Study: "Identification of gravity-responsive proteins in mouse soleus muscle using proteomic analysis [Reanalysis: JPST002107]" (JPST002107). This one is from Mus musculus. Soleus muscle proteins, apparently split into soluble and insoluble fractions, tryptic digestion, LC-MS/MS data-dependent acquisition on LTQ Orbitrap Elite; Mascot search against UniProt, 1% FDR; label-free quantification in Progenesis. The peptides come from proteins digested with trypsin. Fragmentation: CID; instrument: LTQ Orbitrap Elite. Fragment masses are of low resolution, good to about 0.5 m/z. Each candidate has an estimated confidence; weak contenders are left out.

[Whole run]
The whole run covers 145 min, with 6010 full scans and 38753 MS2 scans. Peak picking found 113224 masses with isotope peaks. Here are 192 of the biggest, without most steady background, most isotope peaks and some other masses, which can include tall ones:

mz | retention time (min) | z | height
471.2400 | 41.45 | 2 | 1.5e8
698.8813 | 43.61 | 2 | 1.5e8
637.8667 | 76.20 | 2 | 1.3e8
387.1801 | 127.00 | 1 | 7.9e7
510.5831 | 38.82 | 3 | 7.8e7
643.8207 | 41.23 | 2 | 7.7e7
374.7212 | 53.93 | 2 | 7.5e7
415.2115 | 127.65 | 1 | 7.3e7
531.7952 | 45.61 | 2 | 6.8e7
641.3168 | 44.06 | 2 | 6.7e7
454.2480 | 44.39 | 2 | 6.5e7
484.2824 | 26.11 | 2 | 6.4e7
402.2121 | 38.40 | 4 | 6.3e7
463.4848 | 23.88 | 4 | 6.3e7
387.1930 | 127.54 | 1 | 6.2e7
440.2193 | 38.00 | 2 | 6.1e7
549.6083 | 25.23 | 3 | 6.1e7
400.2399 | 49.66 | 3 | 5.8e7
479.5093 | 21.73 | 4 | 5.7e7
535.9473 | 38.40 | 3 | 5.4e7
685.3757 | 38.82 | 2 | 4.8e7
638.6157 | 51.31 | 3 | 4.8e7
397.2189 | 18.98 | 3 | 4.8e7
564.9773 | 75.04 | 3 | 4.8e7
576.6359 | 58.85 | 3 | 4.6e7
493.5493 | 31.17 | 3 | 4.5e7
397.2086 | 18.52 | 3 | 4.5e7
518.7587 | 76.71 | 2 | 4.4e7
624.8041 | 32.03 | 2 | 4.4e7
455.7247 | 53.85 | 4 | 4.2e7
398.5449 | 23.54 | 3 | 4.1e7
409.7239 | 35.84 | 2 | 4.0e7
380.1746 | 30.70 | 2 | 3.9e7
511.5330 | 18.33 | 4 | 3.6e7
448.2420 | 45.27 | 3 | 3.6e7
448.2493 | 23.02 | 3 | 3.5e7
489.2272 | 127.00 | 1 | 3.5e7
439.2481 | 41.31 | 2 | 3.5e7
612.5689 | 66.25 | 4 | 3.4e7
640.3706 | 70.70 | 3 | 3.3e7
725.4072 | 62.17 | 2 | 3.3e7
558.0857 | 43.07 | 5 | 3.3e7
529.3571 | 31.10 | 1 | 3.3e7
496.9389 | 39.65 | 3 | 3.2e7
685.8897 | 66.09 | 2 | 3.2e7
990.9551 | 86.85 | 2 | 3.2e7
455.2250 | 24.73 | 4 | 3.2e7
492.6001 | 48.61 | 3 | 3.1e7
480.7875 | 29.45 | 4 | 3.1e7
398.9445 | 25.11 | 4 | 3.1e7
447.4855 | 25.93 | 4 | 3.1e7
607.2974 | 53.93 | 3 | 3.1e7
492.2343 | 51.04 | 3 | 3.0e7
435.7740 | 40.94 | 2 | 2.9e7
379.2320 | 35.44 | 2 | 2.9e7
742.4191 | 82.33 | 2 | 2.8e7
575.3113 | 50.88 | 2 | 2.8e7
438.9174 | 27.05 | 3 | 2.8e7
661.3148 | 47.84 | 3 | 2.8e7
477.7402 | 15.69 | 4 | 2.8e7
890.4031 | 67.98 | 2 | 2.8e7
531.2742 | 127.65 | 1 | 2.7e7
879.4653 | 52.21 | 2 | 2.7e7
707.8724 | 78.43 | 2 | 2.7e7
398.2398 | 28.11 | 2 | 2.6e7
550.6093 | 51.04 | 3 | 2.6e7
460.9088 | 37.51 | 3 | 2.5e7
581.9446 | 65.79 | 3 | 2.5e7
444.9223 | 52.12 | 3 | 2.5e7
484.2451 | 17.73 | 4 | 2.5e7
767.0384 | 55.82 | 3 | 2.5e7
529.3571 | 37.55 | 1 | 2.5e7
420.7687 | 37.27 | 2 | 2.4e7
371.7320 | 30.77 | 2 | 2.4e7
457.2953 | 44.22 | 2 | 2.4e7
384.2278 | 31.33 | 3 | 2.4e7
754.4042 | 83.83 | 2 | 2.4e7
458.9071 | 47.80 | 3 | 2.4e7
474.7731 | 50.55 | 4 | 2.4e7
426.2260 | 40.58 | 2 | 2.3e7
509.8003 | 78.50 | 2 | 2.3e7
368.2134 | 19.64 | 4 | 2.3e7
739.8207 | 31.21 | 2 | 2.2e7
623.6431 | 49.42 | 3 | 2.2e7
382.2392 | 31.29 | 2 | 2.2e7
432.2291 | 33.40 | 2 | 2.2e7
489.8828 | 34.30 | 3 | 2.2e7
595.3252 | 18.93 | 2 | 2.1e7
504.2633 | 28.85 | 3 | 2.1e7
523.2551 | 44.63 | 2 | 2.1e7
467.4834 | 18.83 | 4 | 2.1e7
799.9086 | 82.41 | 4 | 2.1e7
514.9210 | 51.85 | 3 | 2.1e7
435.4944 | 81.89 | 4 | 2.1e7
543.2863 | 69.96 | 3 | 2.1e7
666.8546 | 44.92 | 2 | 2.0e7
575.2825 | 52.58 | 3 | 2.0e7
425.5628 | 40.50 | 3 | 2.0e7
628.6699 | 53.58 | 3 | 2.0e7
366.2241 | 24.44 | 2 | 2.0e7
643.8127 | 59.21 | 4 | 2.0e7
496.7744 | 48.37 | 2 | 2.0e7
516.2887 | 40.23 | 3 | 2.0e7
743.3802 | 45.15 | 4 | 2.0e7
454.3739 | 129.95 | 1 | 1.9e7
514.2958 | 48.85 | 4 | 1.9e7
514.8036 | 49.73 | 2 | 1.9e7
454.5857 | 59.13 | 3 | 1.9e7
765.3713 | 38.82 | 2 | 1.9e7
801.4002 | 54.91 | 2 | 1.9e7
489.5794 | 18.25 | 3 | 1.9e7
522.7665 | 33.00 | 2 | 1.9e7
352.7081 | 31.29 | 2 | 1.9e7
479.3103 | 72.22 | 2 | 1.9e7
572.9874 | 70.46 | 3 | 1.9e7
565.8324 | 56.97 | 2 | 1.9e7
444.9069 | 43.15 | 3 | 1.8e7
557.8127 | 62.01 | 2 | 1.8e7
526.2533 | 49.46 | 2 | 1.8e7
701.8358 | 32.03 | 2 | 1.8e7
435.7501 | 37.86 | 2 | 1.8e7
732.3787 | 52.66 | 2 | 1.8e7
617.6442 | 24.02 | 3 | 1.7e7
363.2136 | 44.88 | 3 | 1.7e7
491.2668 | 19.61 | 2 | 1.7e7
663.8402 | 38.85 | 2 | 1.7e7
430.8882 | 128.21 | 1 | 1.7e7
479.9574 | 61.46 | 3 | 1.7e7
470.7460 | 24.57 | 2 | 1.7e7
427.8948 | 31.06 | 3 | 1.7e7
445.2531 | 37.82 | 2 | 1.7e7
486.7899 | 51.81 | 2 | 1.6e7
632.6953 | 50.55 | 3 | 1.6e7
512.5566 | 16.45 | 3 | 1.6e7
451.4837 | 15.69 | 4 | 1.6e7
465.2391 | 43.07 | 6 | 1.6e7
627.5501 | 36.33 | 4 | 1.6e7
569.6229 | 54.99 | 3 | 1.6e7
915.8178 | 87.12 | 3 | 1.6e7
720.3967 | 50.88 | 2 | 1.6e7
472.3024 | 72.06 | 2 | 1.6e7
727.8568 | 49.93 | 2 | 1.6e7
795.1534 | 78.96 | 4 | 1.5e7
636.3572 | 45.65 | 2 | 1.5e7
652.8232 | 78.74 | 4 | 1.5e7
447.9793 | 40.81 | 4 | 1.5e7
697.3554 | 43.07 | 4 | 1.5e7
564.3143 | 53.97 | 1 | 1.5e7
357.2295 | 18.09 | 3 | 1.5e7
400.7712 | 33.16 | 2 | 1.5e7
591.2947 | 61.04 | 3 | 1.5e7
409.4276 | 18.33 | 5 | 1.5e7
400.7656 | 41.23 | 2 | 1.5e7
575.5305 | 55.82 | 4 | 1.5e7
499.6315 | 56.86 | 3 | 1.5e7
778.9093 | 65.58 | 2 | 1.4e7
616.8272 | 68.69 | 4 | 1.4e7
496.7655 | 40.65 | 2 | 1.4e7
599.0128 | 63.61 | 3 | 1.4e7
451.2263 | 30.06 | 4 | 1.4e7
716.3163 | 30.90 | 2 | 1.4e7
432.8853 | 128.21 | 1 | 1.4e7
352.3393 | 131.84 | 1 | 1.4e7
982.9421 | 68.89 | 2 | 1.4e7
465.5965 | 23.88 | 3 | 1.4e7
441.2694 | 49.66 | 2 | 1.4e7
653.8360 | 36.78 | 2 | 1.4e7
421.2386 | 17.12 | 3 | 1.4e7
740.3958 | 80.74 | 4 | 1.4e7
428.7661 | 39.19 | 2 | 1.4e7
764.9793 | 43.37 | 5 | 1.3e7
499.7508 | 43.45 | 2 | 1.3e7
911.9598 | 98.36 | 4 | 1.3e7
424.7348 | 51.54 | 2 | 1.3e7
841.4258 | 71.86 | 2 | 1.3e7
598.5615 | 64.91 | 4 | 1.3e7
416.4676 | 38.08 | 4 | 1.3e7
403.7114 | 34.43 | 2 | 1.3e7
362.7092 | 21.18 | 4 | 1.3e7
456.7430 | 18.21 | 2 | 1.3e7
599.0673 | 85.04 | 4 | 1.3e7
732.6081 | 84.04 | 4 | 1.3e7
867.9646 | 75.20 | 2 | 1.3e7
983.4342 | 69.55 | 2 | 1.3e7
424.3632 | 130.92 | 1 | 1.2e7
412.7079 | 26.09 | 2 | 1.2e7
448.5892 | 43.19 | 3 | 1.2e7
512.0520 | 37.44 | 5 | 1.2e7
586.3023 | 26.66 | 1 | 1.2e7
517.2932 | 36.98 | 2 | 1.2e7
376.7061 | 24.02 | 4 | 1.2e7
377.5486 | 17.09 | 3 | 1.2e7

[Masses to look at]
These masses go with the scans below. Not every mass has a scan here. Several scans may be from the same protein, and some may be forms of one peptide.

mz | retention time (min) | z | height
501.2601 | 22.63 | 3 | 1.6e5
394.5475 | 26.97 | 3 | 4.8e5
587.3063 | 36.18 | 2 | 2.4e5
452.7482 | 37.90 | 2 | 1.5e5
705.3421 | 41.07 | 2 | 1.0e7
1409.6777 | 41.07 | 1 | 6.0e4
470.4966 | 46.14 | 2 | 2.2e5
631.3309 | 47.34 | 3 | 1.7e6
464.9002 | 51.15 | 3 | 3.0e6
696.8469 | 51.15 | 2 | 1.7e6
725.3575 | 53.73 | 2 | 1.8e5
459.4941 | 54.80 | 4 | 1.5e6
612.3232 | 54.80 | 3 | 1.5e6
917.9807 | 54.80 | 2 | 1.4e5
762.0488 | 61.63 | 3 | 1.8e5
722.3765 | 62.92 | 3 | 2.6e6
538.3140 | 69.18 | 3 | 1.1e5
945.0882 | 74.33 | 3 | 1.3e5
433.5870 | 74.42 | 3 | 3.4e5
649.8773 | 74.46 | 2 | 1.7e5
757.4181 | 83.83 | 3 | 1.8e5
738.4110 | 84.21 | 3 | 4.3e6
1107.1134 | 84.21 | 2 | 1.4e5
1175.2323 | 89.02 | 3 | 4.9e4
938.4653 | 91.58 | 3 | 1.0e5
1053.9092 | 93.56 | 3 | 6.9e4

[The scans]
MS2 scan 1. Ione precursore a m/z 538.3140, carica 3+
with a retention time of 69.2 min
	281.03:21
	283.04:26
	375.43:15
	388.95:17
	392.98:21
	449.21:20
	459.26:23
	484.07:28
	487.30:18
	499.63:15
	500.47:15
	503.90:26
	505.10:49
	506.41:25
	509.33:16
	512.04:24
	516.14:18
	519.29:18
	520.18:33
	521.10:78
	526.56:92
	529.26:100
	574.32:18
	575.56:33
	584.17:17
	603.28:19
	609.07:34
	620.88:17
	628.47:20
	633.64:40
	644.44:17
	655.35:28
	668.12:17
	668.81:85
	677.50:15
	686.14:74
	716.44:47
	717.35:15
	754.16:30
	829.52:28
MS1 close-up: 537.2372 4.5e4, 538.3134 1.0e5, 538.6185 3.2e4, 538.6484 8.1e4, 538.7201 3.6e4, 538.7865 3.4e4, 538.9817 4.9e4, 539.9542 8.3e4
Annotation:
603.28 y5
716.44 y6
829.52 y7
628.47 y11++
686.14 y12++
500.47 y13+++
392.98 b7++
449.21 b8++
620.88 b11++
717.35 y6 M+1
Possible peptides:
1. NKDINKAILDDLLK [confident, 99%]

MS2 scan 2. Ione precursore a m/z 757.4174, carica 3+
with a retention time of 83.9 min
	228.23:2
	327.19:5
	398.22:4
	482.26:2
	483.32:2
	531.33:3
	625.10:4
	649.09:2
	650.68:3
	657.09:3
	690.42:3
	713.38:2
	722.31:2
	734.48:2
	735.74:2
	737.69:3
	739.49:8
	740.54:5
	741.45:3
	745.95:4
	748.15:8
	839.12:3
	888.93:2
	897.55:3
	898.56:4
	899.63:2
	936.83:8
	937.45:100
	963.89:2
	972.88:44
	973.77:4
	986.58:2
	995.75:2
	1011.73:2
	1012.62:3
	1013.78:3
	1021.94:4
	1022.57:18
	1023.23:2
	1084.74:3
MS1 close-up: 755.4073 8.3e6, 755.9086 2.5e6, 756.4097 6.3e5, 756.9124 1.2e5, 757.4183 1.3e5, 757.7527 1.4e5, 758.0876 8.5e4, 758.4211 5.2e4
Annotation:
734.48 y6
839.12 y14++
937.45 y16++
972.88 y17++
228.23 b2
327.19 b3
398.22 b4
1022.57 b10
Possible peptides:
1. LNVAPVSDIIEIK[+57.0215]SPDTFVR [unlikely, 25%]
2. LNVAPVSDIIE[+57.0215]IKSPDTFVR [unlikely, 10%]
The doubt is over which residue is modified.

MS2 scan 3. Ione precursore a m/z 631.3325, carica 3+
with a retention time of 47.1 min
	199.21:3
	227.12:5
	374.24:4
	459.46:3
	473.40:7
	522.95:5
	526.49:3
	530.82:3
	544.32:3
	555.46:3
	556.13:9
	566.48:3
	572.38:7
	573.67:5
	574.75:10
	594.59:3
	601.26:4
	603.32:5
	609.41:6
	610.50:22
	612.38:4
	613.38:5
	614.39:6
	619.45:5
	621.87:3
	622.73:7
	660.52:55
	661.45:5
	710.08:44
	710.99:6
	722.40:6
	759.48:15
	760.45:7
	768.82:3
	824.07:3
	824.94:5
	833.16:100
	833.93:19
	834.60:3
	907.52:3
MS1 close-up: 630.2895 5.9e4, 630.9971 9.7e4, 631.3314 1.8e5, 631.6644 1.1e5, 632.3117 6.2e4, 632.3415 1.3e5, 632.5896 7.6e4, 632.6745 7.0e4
Annotation: none
Possible peptides: unknown

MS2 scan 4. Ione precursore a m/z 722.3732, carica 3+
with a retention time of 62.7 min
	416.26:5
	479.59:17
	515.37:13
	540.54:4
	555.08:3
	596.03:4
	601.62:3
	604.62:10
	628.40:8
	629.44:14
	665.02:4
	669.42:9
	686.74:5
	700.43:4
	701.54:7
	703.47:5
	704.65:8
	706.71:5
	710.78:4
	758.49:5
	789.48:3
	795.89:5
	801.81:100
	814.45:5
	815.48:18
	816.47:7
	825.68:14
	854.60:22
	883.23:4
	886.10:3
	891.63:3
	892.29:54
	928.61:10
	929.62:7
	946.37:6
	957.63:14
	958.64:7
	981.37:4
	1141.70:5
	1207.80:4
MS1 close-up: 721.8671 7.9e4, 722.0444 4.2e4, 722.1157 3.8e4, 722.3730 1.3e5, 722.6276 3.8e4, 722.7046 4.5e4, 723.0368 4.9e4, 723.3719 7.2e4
Annotation:
416.26 y4
789.48 y8
957.63 y10
479.59 y10++
981.37 b10
604.62 b13++
946.37 b21++
700.43 y7-H2O
892.29 y19-H2O++
958.64 y10 M+1
Possible peptides:
1. GGLHTVAVMN[+0.9840]VGAPAAGMNAAVR [unlikely, 20%]
2. GGLHTVAVMNVGAPAAGMNAAVR as its M+1 isotope [unlikely, 10%]
A deamidated peptide is hard to tell from a heavier isotope of the unmodified one.

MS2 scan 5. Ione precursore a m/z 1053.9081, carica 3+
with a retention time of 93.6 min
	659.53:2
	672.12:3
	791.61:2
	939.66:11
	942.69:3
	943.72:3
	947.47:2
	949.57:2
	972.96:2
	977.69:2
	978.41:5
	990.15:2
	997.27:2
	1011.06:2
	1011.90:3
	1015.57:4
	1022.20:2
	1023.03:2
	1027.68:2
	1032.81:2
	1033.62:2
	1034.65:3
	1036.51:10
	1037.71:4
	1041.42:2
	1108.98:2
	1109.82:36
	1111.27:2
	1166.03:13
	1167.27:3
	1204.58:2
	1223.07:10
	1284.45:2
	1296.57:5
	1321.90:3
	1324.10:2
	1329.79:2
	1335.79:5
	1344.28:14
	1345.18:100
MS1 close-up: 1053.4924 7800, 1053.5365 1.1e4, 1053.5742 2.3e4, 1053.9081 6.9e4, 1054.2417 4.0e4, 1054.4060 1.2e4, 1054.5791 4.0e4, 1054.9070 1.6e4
Annotation:
672.12 y13++
1166.03 y22++
1344.28 y25++
939.66 y26+++
942.69 b8
Possible peptides:
1. DLDKPFLLPVESVYSIPGRGTVVTGTLER as its M+1 isotope [unlikely, 30%]

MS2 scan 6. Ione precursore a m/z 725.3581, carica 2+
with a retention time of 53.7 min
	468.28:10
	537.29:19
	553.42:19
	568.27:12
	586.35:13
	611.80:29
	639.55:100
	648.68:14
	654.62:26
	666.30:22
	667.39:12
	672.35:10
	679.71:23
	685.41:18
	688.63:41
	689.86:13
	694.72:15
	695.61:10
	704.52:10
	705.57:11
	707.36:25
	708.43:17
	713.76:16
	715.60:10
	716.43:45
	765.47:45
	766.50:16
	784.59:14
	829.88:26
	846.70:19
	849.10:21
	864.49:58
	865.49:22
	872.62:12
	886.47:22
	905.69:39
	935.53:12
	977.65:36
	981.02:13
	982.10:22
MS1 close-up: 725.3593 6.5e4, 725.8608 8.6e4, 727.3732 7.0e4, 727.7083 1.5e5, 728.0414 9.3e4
Annotation:
537.29 y4
666.30 y5
765.47 y6
864.49 y7
977.65 y8
553.42 y9++
639.55 y11++
586.35 b5
685.41 b6
784.59 b7
568.27 b5-H2O
716.43 prec-H2O++
865.49 y7 M+1
Possible peptides:
1. [+57.0215]-DGDKLVVEC[+57.0215]VMK [possible, 50%]
2. D[+57.0215]GDKLVVEC[+57.0215]VMK [unlikely, 15%]
3. DGD[+57.0215]KLVVEC[+57.0215]VMK [unlikely, 5%]
The doubt is over which residue is modified.

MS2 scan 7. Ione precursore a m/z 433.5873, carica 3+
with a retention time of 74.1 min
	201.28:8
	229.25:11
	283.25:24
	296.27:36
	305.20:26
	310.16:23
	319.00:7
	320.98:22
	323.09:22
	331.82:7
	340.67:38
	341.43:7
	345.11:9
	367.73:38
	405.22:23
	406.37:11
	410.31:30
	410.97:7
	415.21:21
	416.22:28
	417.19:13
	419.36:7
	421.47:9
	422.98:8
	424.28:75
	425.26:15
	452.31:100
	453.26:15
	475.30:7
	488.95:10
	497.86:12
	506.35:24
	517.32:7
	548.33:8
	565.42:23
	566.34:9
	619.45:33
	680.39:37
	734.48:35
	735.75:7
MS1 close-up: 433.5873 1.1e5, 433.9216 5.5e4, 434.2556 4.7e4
Annotation:
305.20 y3
452.31 y4
565.42 y5
283.25 y5++
680.39 y6
340.67 y6++
475.30 y9++
506.35 b5
619.45 b6
310.16 b6++
734.48 b7
367.73 b7++
424.28 b8++
497.86 b9++
331.82 y6-H2O++
488.95 b9-H2O++
453.26 y4 M+1
566.34 y5 M+1
Possible peptides:
1. VHLVGIDIFTGK [confident, 99%]

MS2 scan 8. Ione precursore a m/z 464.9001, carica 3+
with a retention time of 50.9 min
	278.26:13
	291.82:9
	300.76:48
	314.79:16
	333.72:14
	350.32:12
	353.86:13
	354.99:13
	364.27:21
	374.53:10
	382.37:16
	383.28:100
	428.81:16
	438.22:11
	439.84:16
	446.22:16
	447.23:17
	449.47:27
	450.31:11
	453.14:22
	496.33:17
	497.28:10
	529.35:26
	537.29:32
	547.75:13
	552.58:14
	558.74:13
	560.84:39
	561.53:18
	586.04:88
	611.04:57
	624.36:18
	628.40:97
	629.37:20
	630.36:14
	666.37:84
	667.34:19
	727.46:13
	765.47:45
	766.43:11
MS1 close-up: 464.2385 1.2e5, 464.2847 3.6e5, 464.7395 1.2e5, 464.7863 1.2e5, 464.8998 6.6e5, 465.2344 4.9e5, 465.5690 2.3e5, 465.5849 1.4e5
Annotation:
278.26 y2
537.29 y4
666.37 y5
333.72 y5++
765.47 y6
383.28 y6++
611.04 y10++
529.35 b5
628.40 b6
314.79 b6++
727.46 b7
364.27 b7++
428.81 b8++
629.37 b6 M+1
667.34 y5 M+1
766.43 y6 M+1
Possible peptides:
1. DGDKLVVEC[+57.0215]VMK [confident, 99%]

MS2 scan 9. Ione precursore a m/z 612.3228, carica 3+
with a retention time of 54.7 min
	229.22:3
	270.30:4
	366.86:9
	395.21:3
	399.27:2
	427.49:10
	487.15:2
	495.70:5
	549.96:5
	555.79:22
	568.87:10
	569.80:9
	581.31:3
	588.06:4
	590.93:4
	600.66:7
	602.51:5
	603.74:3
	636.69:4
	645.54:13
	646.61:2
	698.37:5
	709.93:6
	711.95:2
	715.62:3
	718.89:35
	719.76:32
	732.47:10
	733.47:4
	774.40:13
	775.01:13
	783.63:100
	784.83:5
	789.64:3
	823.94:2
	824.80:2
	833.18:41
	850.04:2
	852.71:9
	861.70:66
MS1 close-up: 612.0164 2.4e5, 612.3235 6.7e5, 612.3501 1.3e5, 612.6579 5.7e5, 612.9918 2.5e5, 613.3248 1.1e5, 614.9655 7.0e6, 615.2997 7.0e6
Annotation:
588.06 y10++
718.89 y12++
783.63 y13++
833.18 y14++
555.79 y14+++
861.70 y15++
270.30 b3
399.27 b4
229.22 y2-NH3
774.40 y13-H2O++
852.71 y15-H2O++
568.87 y15-H2O+++
645.54 y5 or y11++
Possible peptides:
1. LGVEFDEITADDRKVK [probable, 90%]

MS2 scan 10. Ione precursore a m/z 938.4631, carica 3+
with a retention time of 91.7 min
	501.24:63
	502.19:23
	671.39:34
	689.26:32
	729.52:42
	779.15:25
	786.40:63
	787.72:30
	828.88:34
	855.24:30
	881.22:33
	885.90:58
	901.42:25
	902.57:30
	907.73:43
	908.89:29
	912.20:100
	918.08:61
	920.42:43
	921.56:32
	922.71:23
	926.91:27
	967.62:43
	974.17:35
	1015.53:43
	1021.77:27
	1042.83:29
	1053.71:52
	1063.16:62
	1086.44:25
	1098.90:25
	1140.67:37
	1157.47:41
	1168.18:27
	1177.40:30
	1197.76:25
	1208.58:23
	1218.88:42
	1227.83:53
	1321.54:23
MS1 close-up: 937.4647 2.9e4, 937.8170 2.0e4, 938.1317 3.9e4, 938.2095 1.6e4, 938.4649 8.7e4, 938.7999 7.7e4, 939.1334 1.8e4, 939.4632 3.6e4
Annotation:
501.24 y4
901.42 y8
1015.53 y9
1086.44 y10
1157.47 y11
1177.40 y23++
1227.83 y24++
689.26 b7
779.15 b15++
828.88 b16++
1042.83 b21++
1168.18 y23-H2O++
729.52 y6 or b14++
786.40 y7 or b8
502.19 y4 M+1
Possible peptides:
1. NMITGTAPLDGC[+57.0215]ILVVAANDGPMPQTR as its M+1 isotope [possible, 40%]

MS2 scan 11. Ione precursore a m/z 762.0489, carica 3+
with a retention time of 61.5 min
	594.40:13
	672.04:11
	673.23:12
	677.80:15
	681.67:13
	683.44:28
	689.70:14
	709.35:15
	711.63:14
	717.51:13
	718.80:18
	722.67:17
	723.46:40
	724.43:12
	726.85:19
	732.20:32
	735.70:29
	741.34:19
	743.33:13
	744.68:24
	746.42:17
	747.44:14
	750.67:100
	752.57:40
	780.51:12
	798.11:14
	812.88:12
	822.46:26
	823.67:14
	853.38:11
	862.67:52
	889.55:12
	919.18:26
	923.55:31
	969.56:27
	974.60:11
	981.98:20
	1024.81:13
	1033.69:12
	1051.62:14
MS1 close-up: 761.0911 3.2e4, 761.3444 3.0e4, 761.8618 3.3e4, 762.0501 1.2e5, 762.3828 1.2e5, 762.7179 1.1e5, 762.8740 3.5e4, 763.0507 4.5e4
Annotation:
594.40 y6
723.46 y7
822.46 y8
923.55 y9
1051.62 y10
798.11 y14++
862.67 y15++
919.18 y16++
969.56 y17++
1033.69 y18++
974.60 b8
681.67 b11++
732.20 b12++
889.55 b15++
724.43 y7 M+1
Possible peptides:
1. FAQTLEK[+57.0215]VC[+57.0215]VQTVESGAMTK [likely, 65%]
2. FAQTLE[+57.0215]KVC[+57.0215]VQTVESGAMTK [unlikely, 5%]
The doubt is over which residue is modified.

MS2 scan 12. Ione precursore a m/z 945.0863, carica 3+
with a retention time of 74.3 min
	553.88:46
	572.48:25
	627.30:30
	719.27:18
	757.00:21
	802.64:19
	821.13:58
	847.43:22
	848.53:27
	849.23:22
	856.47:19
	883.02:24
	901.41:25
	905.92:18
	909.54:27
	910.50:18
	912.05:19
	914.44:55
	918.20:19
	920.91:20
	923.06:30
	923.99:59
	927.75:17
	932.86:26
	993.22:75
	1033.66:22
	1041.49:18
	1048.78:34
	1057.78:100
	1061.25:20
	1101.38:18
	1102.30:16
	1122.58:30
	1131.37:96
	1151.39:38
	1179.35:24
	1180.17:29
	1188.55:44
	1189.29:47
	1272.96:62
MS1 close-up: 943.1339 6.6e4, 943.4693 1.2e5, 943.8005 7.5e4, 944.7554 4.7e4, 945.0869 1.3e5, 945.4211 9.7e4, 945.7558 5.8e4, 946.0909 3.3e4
Annotation:
553.88 y9++
627.30 y10++
757.00 y13++
821.13 y15++
856.47 y16++
993.22 y19++
1057.78 y20++
1131.37 y21++
1188.55 y22++
849.23 b7
847.43 y16-H2O++
1041.49 b20-H2O++
Possible peptides:
1. [+43.0058]-ADDLDFETGDAGASATFPM[+15.9949]QC[+57.0215]SALRK [unlikely, 30%]

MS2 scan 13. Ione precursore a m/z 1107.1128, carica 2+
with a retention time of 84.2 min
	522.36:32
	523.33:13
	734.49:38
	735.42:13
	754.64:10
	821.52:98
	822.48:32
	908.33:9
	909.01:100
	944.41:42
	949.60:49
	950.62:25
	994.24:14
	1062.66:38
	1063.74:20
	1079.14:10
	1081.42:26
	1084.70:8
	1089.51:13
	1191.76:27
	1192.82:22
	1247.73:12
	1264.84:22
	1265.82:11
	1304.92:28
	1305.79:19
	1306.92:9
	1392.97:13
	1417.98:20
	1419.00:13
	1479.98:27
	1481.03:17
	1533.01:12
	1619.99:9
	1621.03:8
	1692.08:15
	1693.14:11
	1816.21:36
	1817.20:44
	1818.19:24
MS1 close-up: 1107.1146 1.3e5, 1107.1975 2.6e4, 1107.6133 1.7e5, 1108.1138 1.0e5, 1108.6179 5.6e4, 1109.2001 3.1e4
Annotation:
522.36 y4
734.49 y6
821.52 y7
949.60 y8
1062.66 y9
1191.76 y10
1304.92 y11
1417.98 y12
1533.01 y13
1619.99 y14
1816.21 y16
944.41 y17++
1264.84 b12
1392.97 b13
1479.98 b14
1692.08 b16
1247.73 b12-NH3
523.33 y4 M+1
735.42 y6 M+1
822.48 y7 M+1
950.62 y8 M+1
1063.74 y9 M+1
1192.82 y10 M+1
1265.82 b12 M+1
1305.79 y11 M+1
1419.00 y12 M+1
1481.03 b14 M+1
1621.03 y14 M+1
1693.14 b16 M+1
1817.20 y16 M+1
Possible peptides:
1. LNVAPVSDIIEIKSPDTFVR [confident, 99%]

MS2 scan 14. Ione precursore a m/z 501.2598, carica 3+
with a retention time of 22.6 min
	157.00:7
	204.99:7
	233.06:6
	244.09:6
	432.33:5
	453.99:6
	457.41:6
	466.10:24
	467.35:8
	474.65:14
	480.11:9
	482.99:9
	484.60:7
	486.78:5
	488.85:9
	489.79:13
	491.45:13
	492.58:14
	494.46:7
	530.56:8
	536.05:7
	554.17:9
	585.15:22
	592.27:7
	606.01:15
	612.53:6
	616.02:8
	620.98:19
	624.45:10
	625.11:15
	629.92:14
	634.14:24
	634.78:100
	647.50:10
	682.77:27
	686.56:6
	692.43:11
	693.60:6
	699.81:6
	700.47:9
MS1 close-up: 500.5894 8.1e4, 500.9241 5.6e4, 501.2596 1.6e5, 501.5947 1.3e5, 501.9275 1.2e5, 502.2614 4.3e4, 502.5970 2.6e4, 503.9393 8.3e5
Annotation:
244.09 y2
692.43 y6
474.65 y8++
647.50 y11++
682.77 y12++
554.17 b5
629.92 b11++
620.98 b11-H2O++
693.60 y6 M+1
Possible peptides:
1. HASEEQKATYLPK [confident, 99%]

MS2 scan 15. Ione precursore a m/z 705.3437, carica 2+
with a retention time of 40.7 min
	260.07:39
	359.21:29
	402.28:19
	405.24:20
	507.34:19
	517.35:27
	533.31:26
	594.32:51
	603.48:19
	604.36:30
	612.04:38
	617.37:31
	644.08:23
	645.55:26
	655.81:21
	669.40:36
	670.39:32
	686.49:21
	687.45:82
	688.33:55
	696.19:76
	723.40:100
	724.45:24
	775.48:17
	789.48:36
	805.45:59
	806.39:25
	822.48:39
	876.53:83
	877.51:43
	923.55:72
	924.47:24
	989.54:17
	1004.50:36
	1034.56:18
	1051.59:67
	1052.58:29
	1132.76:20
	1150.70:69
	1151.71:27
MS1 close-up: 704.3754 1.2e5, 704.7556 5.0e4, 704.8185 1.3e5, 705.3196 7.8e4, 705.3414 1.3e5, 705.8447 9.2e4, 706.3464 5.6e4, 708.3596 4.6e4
Annotation:
507.34 y5
594.32 y6
723.40 y7
822.48 y8
923.55 y9
1051.59 y10
1150.70 y11
655.81 y12++
260.07 b2
359.21 b3
687.45 b6
1034.56 y10-NH3
517.35 y10-H2O++
669.40 b6-H2O
696.19 prec-H2O++
724.45 y7 M+1
924.47 y9 M+1
1052.58 y10 M+1
1151.71 y11 M+1
Possible peptides:
1. VC[+57.0215]VQTVESGAMTK [confident, 99%]

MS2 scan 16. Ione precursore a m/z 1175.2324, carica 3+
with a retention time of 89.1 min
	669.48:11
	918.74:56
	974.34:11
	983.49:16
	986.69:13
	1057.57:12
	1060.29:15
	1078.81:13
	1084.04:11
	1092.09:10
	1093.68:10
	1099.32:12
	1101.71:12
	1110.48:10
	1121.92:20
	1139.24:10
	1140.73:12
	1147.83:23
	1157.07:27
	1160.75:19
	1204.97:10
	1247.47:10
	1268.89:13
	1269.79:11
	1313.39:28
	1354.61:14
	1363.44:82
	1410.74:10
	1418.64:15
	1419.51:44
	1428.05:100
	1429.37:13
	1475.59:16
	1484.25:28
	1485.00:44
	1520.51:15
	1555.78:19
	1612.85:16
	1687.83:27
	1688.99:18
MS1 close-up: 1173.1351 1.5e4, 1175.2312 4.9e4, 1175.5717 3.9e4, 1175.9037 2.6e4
Annotation:
918.74 y16++
983.49 y17++
1313.39 y23++
1363.44 y24++
1428.05 y25++
1485.00 y26++
1520.51 y27++
1555.78 y28++
669.48 b7
1687.83 b16
1078.81 b20++
1354.61 y24-H2O++
1419.51 y25-H2O++ or y25-NH3++
1688.99 b16 M+1
Possible peptides:
1. NLADAAIETNTEDSLEPELEN[+0.9840]YKC[+57.0215]EVVAGSLK [possible, 40%]
2. NLADAAIETNTEDSLEPELENYKC[+57.0215]EVVAGSLK as its M+1 isotope [unlikely, 30%]
3. NLADAAIETN[+0.9840]TEDSLEPELENYKC[+57.0215]EVVAGSLK [unlikely, 10%]

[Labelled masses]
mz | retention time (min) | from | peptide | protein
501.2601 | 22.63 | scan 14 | HASEEQKATYLPK | Acadsb
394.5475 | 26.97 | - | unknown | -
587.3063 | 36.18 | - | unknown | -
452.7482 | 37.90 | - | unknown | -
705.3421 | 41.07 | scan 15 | VC[+57.0215]VQTVESGAMTK | Idh2
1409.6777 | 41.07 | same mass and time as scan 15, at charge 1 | VC[+57.0215]VQTVESGAMTK | Idh2
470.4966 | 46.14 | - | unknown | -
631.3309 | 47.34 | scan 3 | unknown | -
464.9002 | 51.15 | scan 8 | DGDKLVVEC[+57.0215]VMK | Fabp4
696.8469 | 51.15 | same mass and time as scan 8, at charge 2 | DGDKLVVEC[+57.0215]VMK | Fabp4
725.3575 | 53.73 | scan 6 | [+57.0215]-DGDKLVVEC[+57.0215]VMK (only a guess) | Fabp4, if the peptide is right
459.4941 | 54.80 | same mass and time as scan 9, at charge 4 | LGVEFDEITADDRKVK | Fabp4
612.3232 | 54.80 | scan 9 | LGVEFDEITADDRKVK | Fabp4
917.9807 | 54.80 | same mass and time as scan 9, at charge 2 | LGVEFDEITADDRKVK | Fabp4
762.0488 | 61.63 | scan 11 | FAQTLEK[+57.0215]VC[+57.0215]VQTVESGAMTK (uncertain) | Idh2, if the peptide is right
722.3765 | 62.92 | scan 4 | GGLHTVAVMN[+0.9840]VGAPAAGMNAAVR (only a guess) | Pfkm, if the peptide is right
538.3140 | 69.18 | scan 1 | NKDINKAILDDLLK | Acsl1
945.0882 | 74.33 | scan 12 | [+43.0058]-ADDLDFETGDAGASATFPM[+15.9949]QC[+57.0215]SALRK (only a guess) | Ptms, if the peptide is right
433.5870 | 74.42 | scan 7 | VHLVGIDIFTGK | Ptms (or a close relative)
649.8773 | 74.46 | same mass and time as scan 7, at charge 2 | VHLVGIDIFTGK | Ptms (or a close relative)
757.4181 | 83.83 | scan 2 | LNVAPVSDIIEIK[+57.0215]SPDTFVR (only a guess) | Etfa, if the peptide is right
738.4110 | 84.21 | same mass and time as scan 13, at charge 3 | LNVAPVSDIIEIKSPDTFVR | Etfa
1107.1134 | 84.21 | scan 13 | LNVAPVSDIIEIKSPDTFVR | Etfa
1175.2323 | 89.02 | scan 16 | NLADAAIETNTEDSLEPELEN[+0.9840]YKC[+57.0215]EVVAGSLK (only a guess) | Vwa8, if the peptide is right
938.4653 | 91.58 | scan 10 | NMITGTAPLDGC[+57.0215]ILVVAANDGPMPQTR as its M+1 isotope (only a guess) | Tufm, if the peptide is right
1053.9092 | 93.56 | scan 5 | DLDKPFLLPVESVYSIPGRGTVVTGTLER as its M+1 isotope (only a guess) | Tufm, if the peptide is right

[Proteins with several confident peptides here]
- Scans 8 and 9: 2 peptides of Fatty acid-binding protein, adipocyte (Fabp4, P04117). These scans cover residues 67-82 and 110-121 of its 132 residues. Scan 6 may belong here too.